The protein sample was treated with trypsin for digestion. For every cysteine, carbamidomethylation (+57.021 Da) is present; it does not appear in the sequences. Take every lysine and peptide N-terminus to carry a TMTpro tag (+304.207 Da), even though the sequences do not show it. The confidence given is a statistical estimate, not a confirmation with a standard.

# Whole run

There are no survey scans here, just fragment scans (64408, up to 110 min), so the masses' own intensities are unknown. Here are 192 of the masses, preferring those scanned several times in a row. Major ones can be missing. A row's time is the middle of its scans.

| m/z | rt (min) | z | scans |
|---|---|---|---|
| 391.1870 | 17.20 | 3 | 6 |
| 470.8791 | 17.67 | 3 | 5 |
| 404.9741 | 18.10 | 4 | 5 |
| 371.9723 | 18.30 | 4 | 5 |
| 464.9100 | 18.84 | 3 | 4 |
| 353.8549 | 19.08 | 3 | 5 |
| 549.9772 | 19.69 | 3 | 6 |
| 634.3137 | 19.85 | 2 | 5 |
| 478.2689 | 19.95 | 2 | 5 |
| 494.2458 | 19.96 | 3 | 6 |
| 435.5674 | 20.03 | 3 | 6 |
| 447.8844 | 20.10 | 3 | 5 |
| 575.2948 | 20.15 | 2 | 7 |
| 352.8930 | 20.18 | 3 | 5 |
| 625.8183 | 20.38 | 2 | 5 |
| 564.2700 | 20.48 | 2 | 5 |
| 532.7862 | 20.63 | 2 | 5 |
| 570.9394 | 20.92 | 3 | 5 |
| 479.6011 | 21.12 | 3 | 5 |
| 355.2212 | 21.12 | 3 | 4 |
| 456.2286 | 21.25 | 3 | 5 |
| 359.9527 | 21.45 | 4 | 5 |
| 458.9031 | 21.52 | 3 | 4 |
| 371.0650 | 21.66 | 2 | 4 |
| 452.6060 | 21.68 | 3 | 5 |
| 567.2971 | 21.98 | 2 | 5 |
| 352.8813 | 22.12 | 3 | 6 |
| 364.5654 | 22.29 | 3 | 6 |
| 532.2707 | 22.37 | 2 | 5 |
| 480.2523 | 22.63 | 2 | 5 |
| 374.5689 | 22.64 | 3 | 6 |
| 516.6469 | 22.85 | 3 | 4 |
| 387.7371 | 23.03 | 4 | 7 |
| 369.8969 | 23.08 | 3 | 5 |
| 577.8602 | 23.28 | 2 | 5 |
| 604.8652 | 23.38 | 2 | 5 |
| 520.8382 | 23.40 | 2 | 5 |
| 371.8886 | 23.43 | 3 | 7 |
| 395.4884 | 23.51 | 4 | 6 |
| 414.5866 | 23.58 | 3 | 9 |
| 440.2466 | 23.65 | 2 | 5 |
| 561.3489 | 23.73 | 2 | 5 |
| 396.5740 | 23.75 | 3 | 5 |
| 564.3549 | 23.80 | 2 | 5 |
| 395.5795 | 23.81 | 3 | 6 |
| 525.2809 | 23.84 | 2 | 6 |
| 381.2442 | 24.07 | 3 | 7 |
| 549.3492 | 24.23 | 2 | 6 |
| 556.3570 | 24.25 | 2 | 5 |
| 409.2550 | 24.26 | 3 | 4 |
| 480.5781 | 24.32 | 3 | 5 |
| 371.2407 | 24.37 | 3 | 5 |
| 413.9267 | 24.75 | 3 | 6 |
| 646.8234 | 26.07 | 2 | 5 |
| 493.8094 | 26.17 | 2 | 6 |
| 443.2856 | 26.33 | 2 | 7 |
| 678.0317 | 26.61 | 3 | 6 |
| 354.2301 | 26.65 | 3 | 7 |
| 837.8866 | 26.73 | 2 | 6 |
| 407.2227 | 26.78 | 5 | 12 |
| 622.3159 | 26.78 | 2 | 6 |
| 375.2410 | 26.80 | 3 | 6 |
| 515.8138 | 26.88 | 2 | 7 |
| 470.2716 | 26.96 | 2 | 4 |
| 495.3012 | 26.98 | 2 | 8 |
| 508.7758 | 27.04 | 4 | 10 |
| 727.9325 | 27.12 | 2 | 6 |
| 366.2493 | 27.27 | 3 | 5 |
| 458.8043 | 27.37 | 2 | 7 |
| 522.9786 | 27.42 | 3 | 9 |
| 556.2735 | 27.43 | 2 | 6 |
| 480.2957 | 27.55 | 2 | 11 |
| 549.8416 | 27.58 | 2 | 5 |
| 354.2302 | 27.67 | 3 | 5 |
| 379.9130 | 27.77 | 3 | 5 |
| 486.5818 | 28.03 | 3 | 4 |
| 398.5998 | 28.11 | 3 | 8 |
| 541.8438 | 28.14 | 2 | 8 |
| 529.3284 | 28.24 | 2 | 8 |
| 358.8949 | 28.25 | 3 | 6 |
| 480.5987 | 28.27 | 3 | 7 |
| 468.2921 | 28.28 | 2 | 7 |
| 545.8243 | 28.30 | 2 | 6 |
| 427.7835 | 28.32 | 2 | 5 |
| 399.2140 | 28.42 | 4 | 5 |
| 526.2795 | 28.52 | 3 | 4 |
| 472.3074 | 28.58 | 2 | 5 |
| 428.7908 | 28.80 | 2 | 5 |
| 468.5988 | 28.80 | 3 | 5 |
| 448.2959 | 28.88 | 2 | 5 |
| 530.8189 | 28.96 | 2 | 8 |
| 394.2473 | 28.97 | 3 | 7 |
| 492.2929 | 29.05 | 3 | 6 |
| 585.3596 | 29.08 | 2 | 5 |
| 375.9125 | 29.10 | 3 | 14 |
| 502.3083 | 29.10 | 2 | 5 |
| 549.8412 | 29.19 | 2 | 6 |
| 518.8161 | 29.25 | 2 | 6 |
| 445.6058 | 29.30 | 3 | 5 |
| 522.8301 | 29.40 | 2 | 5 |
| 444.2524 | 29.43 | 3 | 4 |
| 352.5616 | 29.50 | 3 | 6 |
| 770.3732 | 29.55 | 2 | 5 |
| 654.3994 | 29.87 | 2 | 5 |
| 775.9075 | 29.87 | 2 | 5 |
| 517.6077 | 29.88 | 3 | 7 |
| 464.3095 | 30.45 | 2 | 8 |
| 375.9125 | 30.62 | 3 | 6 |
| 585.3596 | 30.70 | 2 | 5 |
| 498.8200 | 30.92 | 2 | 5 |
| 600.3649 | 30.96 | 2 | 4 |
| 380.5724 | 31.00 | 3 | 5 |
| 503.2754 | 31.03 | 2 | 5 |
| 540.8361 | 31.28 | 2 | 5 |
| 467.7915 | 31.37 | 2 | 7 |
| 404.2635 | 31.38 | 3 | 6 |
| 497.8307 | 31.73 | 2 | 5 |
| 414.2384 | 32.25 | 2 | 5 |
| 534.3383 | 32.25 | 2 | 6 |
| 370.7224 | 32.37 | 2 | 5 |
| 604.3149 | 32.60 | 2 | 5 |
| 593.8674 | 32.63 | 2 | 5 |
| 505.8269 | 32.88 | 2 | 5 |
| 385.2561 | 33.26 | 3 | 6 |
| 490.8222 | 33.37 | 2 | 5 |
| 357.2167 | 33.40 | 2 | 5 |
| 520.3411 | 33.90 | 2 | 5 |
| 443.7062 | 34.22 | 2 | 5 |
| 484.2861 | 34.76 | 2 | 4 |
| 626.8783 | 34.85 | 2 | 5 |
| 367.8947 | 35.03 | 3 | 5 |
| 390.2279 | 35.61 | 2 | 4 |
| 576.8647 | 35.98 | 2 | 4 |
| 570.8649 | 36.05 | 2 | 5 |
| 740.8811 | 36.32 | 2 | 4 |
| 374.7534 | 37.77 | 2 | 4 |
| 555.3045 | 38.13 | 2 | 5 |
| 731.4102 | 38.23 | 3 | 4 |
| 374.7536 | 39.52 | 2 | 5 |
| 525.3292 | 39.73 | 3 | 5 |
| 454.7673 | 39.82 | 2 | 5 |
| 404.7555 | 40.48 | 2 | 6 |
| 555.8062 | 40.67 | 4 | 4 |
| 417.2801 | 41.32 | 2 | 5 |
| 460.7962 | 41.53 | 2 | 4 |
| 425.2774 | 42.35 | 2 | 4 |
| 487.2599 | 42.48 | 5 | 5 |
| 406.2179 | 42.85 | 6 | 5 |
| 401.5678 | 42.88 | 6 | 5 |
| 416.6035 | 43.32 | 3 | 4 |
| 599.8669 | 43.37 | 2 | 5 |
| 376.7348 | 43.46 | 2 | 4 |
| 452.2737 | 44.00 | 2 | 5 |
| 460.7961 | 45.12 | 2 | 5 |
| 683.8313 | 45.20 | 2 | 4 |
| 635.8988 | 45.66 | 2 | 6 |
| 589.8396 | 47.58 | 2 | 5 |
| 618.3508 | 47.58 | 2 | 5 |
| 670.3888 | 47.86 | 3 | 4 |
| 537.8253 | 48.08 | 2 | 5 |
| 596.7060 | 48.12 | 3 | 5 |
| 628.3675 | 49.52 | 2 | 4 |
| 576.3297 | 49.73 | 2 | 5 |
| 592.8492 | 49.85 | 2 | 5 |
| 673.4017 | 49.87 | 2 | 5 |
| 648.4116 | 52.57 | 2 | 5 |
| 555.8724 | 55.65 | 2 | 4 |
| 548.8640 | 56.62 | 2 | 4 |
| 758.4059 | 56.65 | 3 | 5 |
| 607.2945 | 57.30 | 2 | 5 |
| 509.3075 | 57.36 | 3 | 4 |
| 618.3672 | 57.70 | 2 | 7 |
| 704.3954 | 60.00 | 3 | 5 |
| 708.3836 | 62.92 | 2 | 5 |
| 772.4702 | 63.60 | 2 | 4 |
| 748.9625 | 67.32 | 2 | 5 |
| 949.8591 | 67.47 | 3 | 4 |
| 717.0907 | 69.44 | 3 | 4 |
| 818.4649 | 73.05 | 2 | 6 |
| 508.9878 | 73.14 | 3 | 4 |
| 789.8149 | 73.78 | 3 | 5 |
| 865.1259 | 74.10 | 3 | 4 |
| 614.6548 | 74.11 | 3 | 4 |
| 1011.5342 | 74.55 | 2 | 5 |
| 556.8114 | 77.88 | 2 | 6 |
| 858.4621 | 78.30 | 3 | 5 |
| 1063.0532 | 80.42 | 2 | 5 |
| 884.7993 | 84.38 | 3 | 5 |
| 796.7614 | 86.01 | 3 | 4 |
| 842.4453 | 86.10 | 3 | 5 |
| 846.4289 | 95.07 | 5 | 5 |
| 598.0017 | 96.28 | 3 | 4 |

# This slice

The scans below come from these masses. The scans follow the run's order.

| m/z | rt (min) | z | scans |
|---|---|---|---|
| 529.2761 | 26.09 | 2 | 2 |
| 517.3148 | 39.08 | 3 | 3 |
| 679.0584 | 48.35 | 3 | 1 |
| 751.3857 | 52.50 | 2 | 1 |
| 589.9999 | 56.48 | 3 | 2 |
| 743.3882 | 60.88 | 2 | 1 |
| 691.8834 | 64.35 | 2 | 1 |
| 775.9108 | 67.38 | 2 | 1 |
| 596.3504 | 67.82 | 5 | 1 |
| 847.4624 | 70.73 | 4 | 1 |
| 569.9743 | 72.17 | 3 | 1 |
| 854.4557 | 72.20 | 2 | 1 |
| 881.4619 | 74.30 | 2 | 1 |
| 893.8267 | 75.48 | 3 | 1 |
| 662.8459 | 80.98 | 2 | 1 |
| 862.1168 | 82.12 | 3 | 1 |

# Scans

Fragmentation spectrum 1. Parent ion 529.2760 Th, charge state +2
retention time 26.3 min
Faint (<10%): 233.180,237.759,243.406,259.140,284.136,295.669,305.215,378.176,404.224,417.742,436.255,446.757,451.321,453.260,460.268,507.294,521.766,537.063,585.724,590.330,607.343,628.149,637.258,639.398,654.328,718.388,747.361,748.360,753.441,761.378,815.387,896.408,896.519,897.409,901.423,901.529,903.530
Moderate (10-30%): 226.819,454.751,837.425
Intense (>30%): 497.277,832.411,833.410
Ions assigned: 404.224 y4, 436.255 b1 +M, 654.328 b3 +M[Oxidation]A, 590.330 b3-CH4SO, 497.277 precursor-CH4SO++, 305.215 intact tag
Plausible peptides:
1) MM[Oxidation]AASAR (confidence 75%)
2) M[Oxidation]MAASAR (confidence 10%)
The site of the modification is ambiguous.

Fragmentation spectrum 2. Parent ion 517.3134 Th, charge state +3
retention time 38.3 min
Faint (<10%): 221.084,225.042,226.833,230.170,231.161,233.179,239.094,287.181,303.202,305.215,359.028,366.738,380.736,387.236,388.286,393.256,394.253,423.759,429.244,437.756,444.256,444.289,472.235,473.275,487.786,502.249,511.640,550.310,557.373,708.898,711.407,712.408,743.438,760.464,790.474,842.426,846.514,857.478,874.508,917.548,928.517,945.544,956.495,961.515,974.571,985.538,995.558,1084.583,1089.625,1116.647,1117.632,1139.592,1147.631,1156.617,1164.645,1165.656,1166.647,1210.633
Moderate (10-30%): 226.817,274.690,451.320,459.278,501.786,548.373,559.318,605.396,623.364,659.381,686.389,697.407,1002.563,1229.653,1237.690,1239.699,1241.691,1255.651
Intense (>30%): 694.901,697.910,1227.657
Ions assigned: 451.320 y1 +K, 548.373 y2 +P, 274.690 y2++, 605.396 y3 +G, 303.202 y3++, 790.474 y5 +NA, 1089.625 y8 +LGE, 231.161 b1++ +R, 760.464 b4 +LGE, 380.736 b4++, 874.508 b5 +N, 437.756 b5++, 945.544 b6 +A, 473.275 b6++, 1002.563 b7 +G, 501.786 b7++, 550.310 b8++ +P, 557.373 b2-NH3, 743.438 b4-NH3, 857.478 b5-NH3, 429.244 b5-NH3++, 928.517 b6-NH3, 985.538 b7-NH3, 846.514 a5, 917.548 a6, 974.571 a7, 511.640 precursor-NH3+++, 305.215 intact tag
Plausible peptides:
1) RLGENAGPK (confidence 99%)

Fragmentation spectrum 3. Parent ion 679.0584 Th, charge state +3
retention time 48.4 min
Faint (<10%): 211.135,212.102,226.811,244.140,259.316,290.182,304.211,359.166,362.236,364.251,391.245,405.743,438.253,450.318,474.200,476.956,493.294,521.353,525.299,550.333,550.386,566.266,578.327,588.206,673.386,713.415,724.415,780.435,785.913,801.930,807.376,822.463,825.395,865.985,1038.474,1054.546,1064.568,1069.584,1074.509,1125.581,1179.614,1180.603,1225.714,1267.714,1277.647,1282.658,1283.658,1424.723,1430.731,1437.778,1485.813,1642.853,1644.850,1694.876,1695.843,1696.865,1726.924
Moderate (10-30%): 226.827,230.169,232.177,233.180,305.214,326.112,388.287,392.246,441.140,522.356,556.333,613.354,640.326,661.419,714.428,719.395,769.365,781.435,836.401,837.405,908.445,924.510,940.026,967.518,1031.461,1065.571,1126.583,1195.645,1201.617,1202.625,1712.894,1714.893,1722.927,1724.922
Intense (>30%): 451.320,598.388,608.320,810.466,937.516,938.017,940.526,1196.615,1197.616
Ions assigned: 451.320 y1 +K, 598.388 y2 +F, 713.415 y3 +D, 810.466 y4 +P, 924.510 y5 +N, 714.428 y7++ +AK, 822.463 y9++ +TD, 392.246 b1 +S, 493.294 b2 +T, 608.320 b3 +D, 556.333 b5++ +AK, 613.354 b6++ +N, 1437.778 b8 +PD, 719.395 b8++, 364.251 a1, 673.386 precursor-NH3+++, 474.200 int. NPDF, 305.214 intact tag
Plausible peptides:
1) STDAKNPDFK (confidence 99%)
Probable second peptide in the scan: SWGSDAK [z=2] - 522.356 y2, 578.327 b2, 724.415 y4, 781.435 y5, 837.405 b5, 908.445 b6, 967.518 y6

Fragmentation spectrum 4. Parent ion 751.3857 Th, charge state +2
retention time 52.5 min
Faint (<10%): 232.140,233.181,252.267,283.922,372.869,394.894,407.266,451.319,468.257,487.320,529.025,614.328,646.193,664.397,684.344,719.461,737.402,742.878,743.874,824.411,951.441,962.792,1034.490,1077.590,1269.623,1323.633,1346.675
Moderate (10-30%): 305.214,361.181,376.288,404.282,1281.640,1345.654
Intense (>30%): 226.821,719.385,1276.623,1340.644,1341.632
Ions assigned: 232.140 y2 +GR, 361.181 y3 +E, 951.441 y8, 404.282 b1 +V, 664.397 b3 +M[Oxidation]L, 1034.490 y9-CH4SO, 487.320 b2-CH4SO, 1077.590 b7-CH4SO, 376.288 a1, 719.385 precursor-CH4SO++, 742.878 precursor-NH3++, 305.214 intact tag
Plausible peptides:
1) VM[Oxidation]LQAYDEGR (confidence 90%)

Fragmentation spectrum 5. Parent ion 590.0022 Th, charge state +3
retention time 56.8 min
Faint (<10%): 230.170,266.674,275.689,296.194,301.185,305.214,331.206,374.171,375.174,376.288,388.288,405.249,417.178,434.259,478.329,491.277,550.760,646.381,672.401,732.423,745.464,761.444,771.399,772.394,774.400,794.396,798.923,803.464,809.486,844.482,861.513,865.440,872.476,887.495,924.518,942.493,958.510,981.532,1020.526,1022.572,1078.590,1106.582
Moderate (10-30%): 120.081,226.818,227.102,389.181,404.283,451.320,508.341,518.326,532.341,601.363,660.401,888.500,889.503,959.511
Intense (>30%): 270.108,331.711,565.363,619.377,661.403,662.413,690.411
Ions assigned: 451.320 y1 +K, 508.341 y2 +G, 565.363 y3 +G, 662.413 y4 +P, 331.711 y4++, 809.486 y5 +F, 405.249 y5++, 924.518 y6 +D, 981.532 y7 +G, 1078.590 y8 +P, 404.283 b1 +V, 518.326 b2 +N, 619.377 b3 +T, 690.411 b4 +A, 844.482 b6 +PG, 959.511 b7 +D, 1106.582 b8 +F, 601.363 b3-H2O, 672.401 b4-H2O, 942.493 b7-NH3, 376.288 a1, 270.108 int. PGD, 417.178 int. PGDF, 120.081 F immonium, 305.214 intact tag
Plausible peptides:
1) VNTAPGDFPGGK (confidence 99%)

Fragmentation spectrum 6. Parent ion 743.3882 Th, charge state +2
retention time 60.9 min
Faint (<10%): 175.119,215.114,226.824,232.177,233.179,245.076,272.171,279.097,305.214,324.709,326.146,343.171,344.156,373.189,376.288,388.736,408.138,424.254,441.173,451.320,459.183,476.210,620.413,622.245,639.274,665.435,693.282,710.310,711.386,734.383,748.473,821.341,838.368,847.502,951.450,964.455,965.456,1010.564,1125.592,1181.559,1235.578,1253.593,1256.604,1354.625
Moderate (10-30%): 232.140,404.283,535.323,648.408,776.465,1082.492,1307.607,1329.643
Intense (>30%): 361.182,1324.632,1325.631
Relative to scan 4, the neutral mass is about 16.00 Da lighter. Recurring here: scan 4's b1, y2, y3 and y8. Shifted by that mass: scan 4's b3 to 648.408.
Ions assigned: 175.119 y1 +R, 232.140 y2 +G, 361.182 y3 +E, 476.210 y4 +D, 639.274 y5 +Y, 710.310 y6 +A, 838.368 y7 +Q, 951.450 y8 +L, 1082.492 y9 +M, 404.283 b1 +V, 535.323 b2 +M, 648.408 b3 +L, 776.465 b4 +Q, 847.502 b5 +A, 1010.564 b6 +Y, 1125.592 b7 +D, 215.114 y2-NH3, 343.171 y3-H2O, 344.156 y3-NH3, 459.183 y4-NH3, 622.245 y5-NH3, 693.282 y6-NH3, 821.341 y7-NH3, 376.288 a1, 620.413 a3, 748.473 a4, 734.383 precursor-H2O++, 245.076 int. DE, 279.097 int. YD, 373.189 int. MLQ, 408.138 int. YDE, 305.214 intact tag
Plausible peptides:
1) VMLQAYDEGR (confidence 99%)

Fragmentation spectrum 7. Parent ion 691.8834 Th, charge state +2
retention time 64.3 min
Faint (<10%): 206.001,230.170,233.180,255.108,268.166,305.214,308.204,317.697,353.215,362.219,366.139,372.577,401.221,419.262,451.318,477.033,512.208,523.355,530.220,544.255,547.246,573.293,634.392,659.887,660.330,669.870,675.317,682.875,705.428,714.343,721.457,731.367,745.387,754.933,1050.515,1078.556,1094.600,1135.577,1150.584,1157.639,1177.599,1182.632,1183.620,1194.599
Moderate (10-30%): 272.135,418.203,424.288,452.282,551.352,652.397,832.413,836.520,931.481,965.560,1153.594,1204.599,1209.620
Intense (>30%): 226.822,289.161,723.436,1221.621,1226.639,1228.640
Ions assigned: 289.161 y2 +NR, 418.203 y3 +E, 547.246 y4 +E, 660.330 y5 +I, 731.367 y6 +A, 832.413 y7 +T, 931.481 y8 +V, 452.282 b1 +F, 551.352 b2 +V, 652.397 b3 +T, 723.436 b4 +A, 836.520 b5 +I, 965.560 b6 +E, 1094.600 b7 +E, 272.135 y2-NH3, 530.220 y4-NH3, 714.343 y6-NH3, 634.392 b3-H2O, 705.428 b4-H2O, 424.288 a1, 523.355 a2, 682.875 precursor-H2O++, 305.214 intact tag
Plausible peptides:
1) FVTAIEENR (confidence 99%)

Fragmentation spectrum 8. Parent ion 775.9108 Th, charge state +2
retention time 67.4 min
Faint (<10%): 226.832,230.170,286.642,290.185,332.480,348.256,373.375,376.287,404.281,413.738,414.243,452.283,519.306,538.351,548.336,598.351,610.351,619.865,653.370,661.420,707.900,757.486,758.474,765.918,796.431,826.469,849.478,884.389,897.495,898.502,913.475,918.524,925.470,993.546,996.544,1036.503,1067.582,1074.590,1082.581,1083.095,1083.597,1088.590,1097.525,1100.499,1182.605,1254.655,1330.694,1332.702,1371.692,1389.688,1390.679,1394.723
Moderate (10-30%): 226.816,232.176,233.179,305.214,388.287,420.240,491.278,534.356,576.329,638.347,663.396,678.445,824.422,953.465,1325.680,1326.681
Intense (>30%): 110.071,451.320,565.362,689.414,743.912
Ions assigned: 451.320 y1 +K, 598.351 y2 +M[Oxidation], 913.475 y4 +WE, 420.240 b1 +D, 491.278 b2 +A, 638.347 b3 +F, 824.422 b4 +W, 953.465 b5 +E, 1100.499 b6 +M[Oxidation], 534.356 y2-CH4SO, 663.396 y3-CH4SO, 849.478 y4-CH4SO, 996.544 y5-CH4SO, 1067.582 y6-CH4SO, 1036.503 b6-CH4SO, 610.351 a3, 796.431 a4, 925.470 a5, 743.912 precursor-CH4SO++, 305.214 intact tag
Plausible peptides:
1) DAFWEM[Oxidation]K (confidence 99%)

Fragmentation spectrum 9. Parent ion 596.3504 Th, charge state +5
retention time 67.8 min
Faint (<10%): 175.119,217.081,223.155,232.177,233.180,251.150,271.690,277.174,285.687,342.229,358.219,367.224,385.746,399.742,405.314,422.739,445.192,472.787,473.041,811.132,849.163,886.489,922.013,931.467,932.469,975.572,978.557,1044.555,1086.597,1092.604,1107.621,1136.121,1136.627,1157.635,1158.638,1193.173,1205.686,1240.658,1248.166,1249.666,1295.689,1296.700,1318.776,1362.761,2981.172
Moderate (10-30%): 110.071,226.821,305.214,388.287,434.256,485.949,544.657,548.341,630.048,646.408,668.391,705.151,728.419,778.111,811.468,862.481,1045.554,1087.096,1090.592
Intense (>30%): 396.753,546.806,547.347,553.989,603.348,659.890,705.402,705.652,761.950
Ions assigned: 175.119 y1 +R, 226.821 y3+++ +AK, 396.753 y4++ +N, 1092.604 y7 +GQD, 546.806 y7++, 1205.686 y8 +I, 603.348 y8++, 1318.776 y9 +I, 659.890 y9++, 728.419 y10++ +H, 485.949 y10+++, 630.048 y11+++ +K, 668.391 y12+++ +D, 778.111 y15+++ +SEL, 811.132 y16+++ +V, 434.256 b1 +E, 646.408 b3 +IV, 862.481 b5 +SE, 975.572 b6 +L, 1090.592 b7 +D, 761.950 b8++ +K, 553.989 b9+++ +H, 217.081 int. SE, 223.155 int. HI-CO, 251.150 int. HI, 445.192 int. SELD, 110.071 H immonium, 305.214 intact tag, 811.468 y16+++ iso1
Plausible peptides:
1) EIVSELDKHIIGQDNAKR (confidence 99%)

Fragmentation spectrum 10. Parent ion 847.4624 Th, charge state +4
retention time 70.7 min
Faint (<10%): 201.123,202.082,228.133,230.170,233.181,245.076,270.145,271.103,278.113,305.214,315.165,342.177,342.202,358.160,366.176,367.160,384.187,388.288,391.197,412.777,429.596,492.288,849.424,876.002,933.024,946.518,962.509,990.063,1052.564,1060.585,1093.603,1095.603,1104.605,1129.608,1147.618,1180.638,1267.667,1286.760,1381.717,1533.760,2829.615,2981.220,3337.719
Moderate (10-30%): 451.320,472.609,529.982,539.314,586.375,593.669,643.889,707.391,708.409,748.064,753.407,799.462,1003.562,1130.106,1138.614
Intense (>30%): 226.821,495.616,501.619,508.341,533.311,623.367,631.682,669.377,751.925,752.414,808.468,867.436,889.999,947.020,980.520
Ions assigned: 451.320 y1 +K, 508.341 y2 +G, 623.367 y3 +D, 752.414 y4 +E, 867.436 y5 +D, 980.520 y6 +L, 1093.603 y7 +L, 1180.638 y8 +S, 1267.667 y9 +S, 1381.717 y10 +N, 412.777 b2++ +SK, 586.375 b5++ +PLH, 1286.760 b6 +D, 643.889 b6++, 429.596 b6+++, 708.409 b7++ +E, 472.609 b7+++, 751.925 b8++ +S, 501.619 b8+++, 808.468 b9++ +I, 539.314 b9+++, 889.999 b10++ +Y, 593.669 b10+++, 947.020 b11++ +N, 631.682 b11+++, 1003.562 b12++ +L, 669.377 b12+++, 1060.585 b13++ +N, 707.391 b13+++, 1147.618 b15++ +SS, 849.424 y5-H2O, 962.509 y6-H2O, 799.462 b9-H2O++, 1138.614 b15-H2O++, 1129.608 precursor+++, 201.123 int. SI, 202.082 int. NS, 228.133 int. NL, 245.076 int. DE, 278.113 int. YN, 315.165 int. LNS, 342.177 int. NLN, 342.202 int. LLD, 358.160 int. LDE, 366.176 int. LHD, 391.197 int. IYN, 305.214 intact tag
Plausible peptides:
1) SKPLHDESIYNLNSSLLDEDGK (confidence 99%)

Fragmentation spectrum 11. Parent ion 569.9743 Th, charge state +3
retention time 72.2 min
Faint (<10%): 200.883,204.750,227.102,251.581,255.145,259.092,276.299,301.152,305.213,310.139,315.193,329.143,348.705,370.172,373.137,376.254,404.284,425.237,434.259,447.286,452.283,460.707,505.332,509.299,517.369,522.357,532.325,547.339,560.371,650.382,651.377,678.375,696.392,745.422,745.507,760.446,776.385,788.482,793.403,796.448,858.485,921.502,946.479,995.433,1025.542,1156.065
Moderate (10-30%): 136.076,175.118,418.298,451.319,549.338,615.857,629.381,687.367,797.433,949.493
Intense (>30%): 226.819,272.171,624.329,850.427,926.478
Ions assigned: 175.118 y1 +R, 532.325 y4 +IML, 629.381 y5 +P, 315.193 y5++, 858.485 y7 +TQ, 452.283 b1 +F, 509.299 b2 +G, 624.329 b3 +D, 850.427 b5 +PE, 305.213 intact tag
Plausible peptides:
1) FGDPETQPIMLR (confidence 98%)

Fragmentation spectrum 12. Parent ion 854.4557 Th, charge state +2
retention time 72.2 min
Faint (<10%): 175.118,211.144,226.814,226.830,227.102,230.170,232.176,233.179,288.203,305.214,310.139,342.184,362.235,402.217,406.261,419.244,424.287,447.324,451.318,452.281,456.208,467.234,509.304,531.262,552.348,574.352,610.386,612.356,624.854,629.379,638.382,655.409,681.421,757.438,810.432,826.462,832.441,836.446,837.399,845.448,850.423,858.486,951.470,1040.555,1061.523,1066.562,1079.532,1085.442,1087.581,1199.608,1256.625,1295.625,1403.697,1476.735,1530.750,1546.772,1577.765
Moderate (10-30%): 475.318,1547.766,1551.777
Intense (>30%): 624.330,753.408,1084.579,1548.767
Same neutral mass as scan 11, at another charge and at about the same time. The peaks in common include that scan's b1, b2, b3, b5, y1, y5 and y7.
Ions assigned: 175.118 y1 +R, 288.203 y2 +L, 419.244 y3 +M, 629.379 y5 +PI, 757.438 y6 +Q, 858.486 y7 +T, 1084.579 y9 +PE, 1199.608 y10 +D, 1256.625 y11 +G, 452.281 b1 +F, 509.304 b2 +G, 624.330 b3 +D, 850.423 b5 +PE, 951.470 b6 +T, 1079.532 b7 +Q, 402.217 y3-NH3, 612.356 y5-NH3, 1066.562 y9-H2O, 1061.523 b7-H2O, 424.287 a1, 845.448 precursor-H2O++, 211.144 int. PI, 227.102 int. PE, 342.184 int. PIM, 456.208 int. PETQ, 305.214 intact tag
Plausible peptides:
1) FGDPETQPIMLR (confidence 99%)

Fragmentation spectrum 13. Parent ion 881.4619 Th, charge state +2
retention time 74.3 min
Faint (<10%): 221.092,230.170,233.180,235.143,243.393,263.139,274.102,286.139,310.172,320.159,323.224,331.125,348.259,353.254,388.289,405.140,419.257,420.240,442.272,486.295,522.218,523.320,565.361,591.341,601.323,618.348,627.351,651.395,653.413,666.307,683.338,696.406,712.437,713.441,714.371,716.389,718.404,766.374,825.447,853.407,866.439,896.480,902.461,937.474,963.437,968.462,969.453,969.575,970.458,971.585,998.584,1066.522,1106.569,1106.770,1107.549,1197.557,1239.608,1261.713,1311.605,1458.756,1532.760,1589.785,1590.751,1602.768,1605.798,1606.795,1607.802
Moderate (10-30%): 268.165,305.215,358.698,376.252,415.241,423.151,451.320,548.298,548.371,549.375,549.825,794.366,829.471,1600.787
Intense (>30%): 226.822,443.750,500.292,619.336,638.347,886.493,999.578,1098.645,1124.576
Ions assigned: 451.320 y1 +K, 565.361 y2 +N, 696.406 y3 +M, 825.447 y4 +E, 896.480 y5 +A, 1124.576 y7 +PM, 1239.608 y8 +D, 376.252 b1 +A, 523.320 b2 +F, 638.347 b3 +D, 866.439 b5 +PM, 937.474 b6 +A, 1066.522 b7 +E, 1197.557 b8 +M, 1311.605 b9 +N, 1106.569 y7-H2O, 1107.549 y7-NH3, 348.259 a1, 305.215 intact tag
Plausible peptides:
1) AFDPMAEMNK (confidence 99%)

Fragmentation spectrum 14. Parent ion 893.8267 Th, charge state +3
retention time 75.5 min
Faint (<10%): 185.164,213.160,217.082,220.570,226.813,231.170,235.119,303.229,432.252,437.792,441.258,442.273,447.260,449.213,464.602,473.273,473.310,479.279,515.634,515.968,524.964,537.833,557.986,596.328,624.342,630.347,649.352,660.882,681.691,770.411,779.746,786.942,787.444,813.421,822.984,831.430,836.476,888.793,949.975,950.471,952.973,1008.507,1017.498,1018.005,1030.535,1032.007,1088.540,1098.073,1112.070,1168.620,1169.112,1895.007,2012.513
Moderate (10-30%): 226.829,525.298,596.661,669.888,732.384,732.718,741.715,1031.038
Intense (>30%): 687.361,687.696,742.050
Ions assigned: 231.170 y2 +VL, 442.273 b1 +H, 437.792 b2++ +K, 473.310 b3++ +A, 537.833 b4++ +E, 669.888 b6++ +YT, 786.942 b8++ +PH, 836.476 b9++ +V, 1030.535 b13++, 1112.070 b14++ +Y, 1168.620 b15++ +I, 213.160 y2-H2O, 660.882 b6-H2O++, 787.444 b8++ iso1, 1031.038 b13++ iso1, 1169.112 b15++ iso1
Plausible peptides:
1) HKAEYTPHVDTGDYIIVL (confidence 90%)

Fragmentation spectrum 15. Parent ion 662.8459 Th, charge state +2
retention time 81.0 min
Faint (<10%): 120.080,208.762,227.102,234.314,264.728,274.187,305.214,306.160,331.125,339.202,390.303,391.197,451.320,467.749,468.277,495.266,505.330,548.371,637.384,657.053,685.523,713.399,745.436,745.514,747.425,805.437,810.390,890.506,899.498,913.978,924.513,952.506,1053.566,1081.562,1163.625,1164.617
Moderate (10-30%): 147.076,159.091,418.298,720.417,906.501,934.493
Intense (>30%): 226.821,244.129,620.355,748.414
Ions assigned: 147.076 y1 +Q, 244.129 y2 +P, 391.197 y3 +F, 418.298 b1 +I, 505.330 b2 +S, 620.355 b3 +D, 748.414 b4 +Q, 934.493 b5 +W, 1081.562 b6 +F, 227.102 y2-NH3, 390.303 a1, 720.417 a4, 906.501 a5, 1053.566 a6, 331.125 int. SDQ, 120.080 F immonium, 159.091 W immonium, 305.214 intact tag
Plausible peptides:
1) ISDQWFPQ (confidence 99%)

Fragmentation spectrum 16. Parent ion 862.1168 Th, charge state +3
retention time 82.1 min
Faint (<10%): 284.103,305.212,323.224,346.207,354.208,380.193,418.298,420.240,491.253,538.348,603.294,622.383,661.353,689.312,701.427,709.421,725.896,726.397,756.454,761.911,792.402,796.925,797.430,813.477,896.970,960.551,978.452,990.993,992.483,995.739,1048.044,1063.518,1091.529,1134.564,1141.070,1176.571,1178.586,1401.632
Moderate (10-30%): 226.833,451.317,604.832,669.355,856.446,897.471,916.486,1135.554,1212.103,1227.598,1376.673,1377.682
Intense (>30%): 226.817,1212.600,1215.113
Ions assigned: 491.253 y4, 661.353 y6 +GI, 792.402 y7 +M, 992.483 y9 +EA, 1063.518 y10 +A, 1134.564 y11 +A, 1376.673 y13 +EI, 622.383 b3 +GFL, 709.421 b4 +S, 604.832 b8++, 669.355 b9++ +E, 725.896 b10++ +I, 796.925 b12++ +AA, 896.970 b14++ +EA, 990.993 b16++ +MG, 856.446 precursor-NH3+++, 305.212 intact tag, 726.397 b10++ iso1, 797.430 b12++ iso1, 897.471 b14++ iso1, 1377.682 y13 iso1
Plausible peptides:
1) GFLSVREDEIAAEAMGINTTR (confidence 99%)

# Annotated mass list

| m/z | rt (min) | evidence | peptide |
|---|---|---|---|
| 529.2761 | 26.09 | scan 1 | MM[Oxidation]AASAR (site uncertain) |
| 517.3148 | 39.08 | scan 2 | RLGENAGPK |
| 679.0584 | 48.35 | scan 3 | STDAKNPDFK |
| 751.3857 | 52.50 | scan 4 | VM[Oxidation]LQAYDEGR |
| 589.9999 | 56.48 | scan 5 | VNTAPGDFPGGK |
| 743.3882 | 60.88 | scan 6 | VMLQAYDEGR |
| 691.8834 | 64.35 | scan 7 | FVTAIEENR |
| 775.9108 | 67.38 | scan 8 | DAFWEM[Oxidation]K |
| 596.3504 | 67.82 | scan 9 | EIVSELDKHIIGQDNAKR |
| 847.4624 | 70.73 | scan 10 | SKPLHDESIYNLNSSLLDEDGK |
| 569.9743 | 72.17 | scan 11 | FGDPETQPIMLR |
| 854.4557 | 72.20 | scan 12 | FGDPETQPIMLR |
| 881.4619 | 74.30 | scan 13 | AFDPMAEMNK |
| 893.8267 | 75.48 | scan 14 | HKAEYTPHVDTGDYIIVL |
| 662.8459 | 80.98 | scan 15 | ISDQWFPQ |
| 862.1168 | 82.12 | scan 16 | GFLSVREDEIAAEAMGINTTR |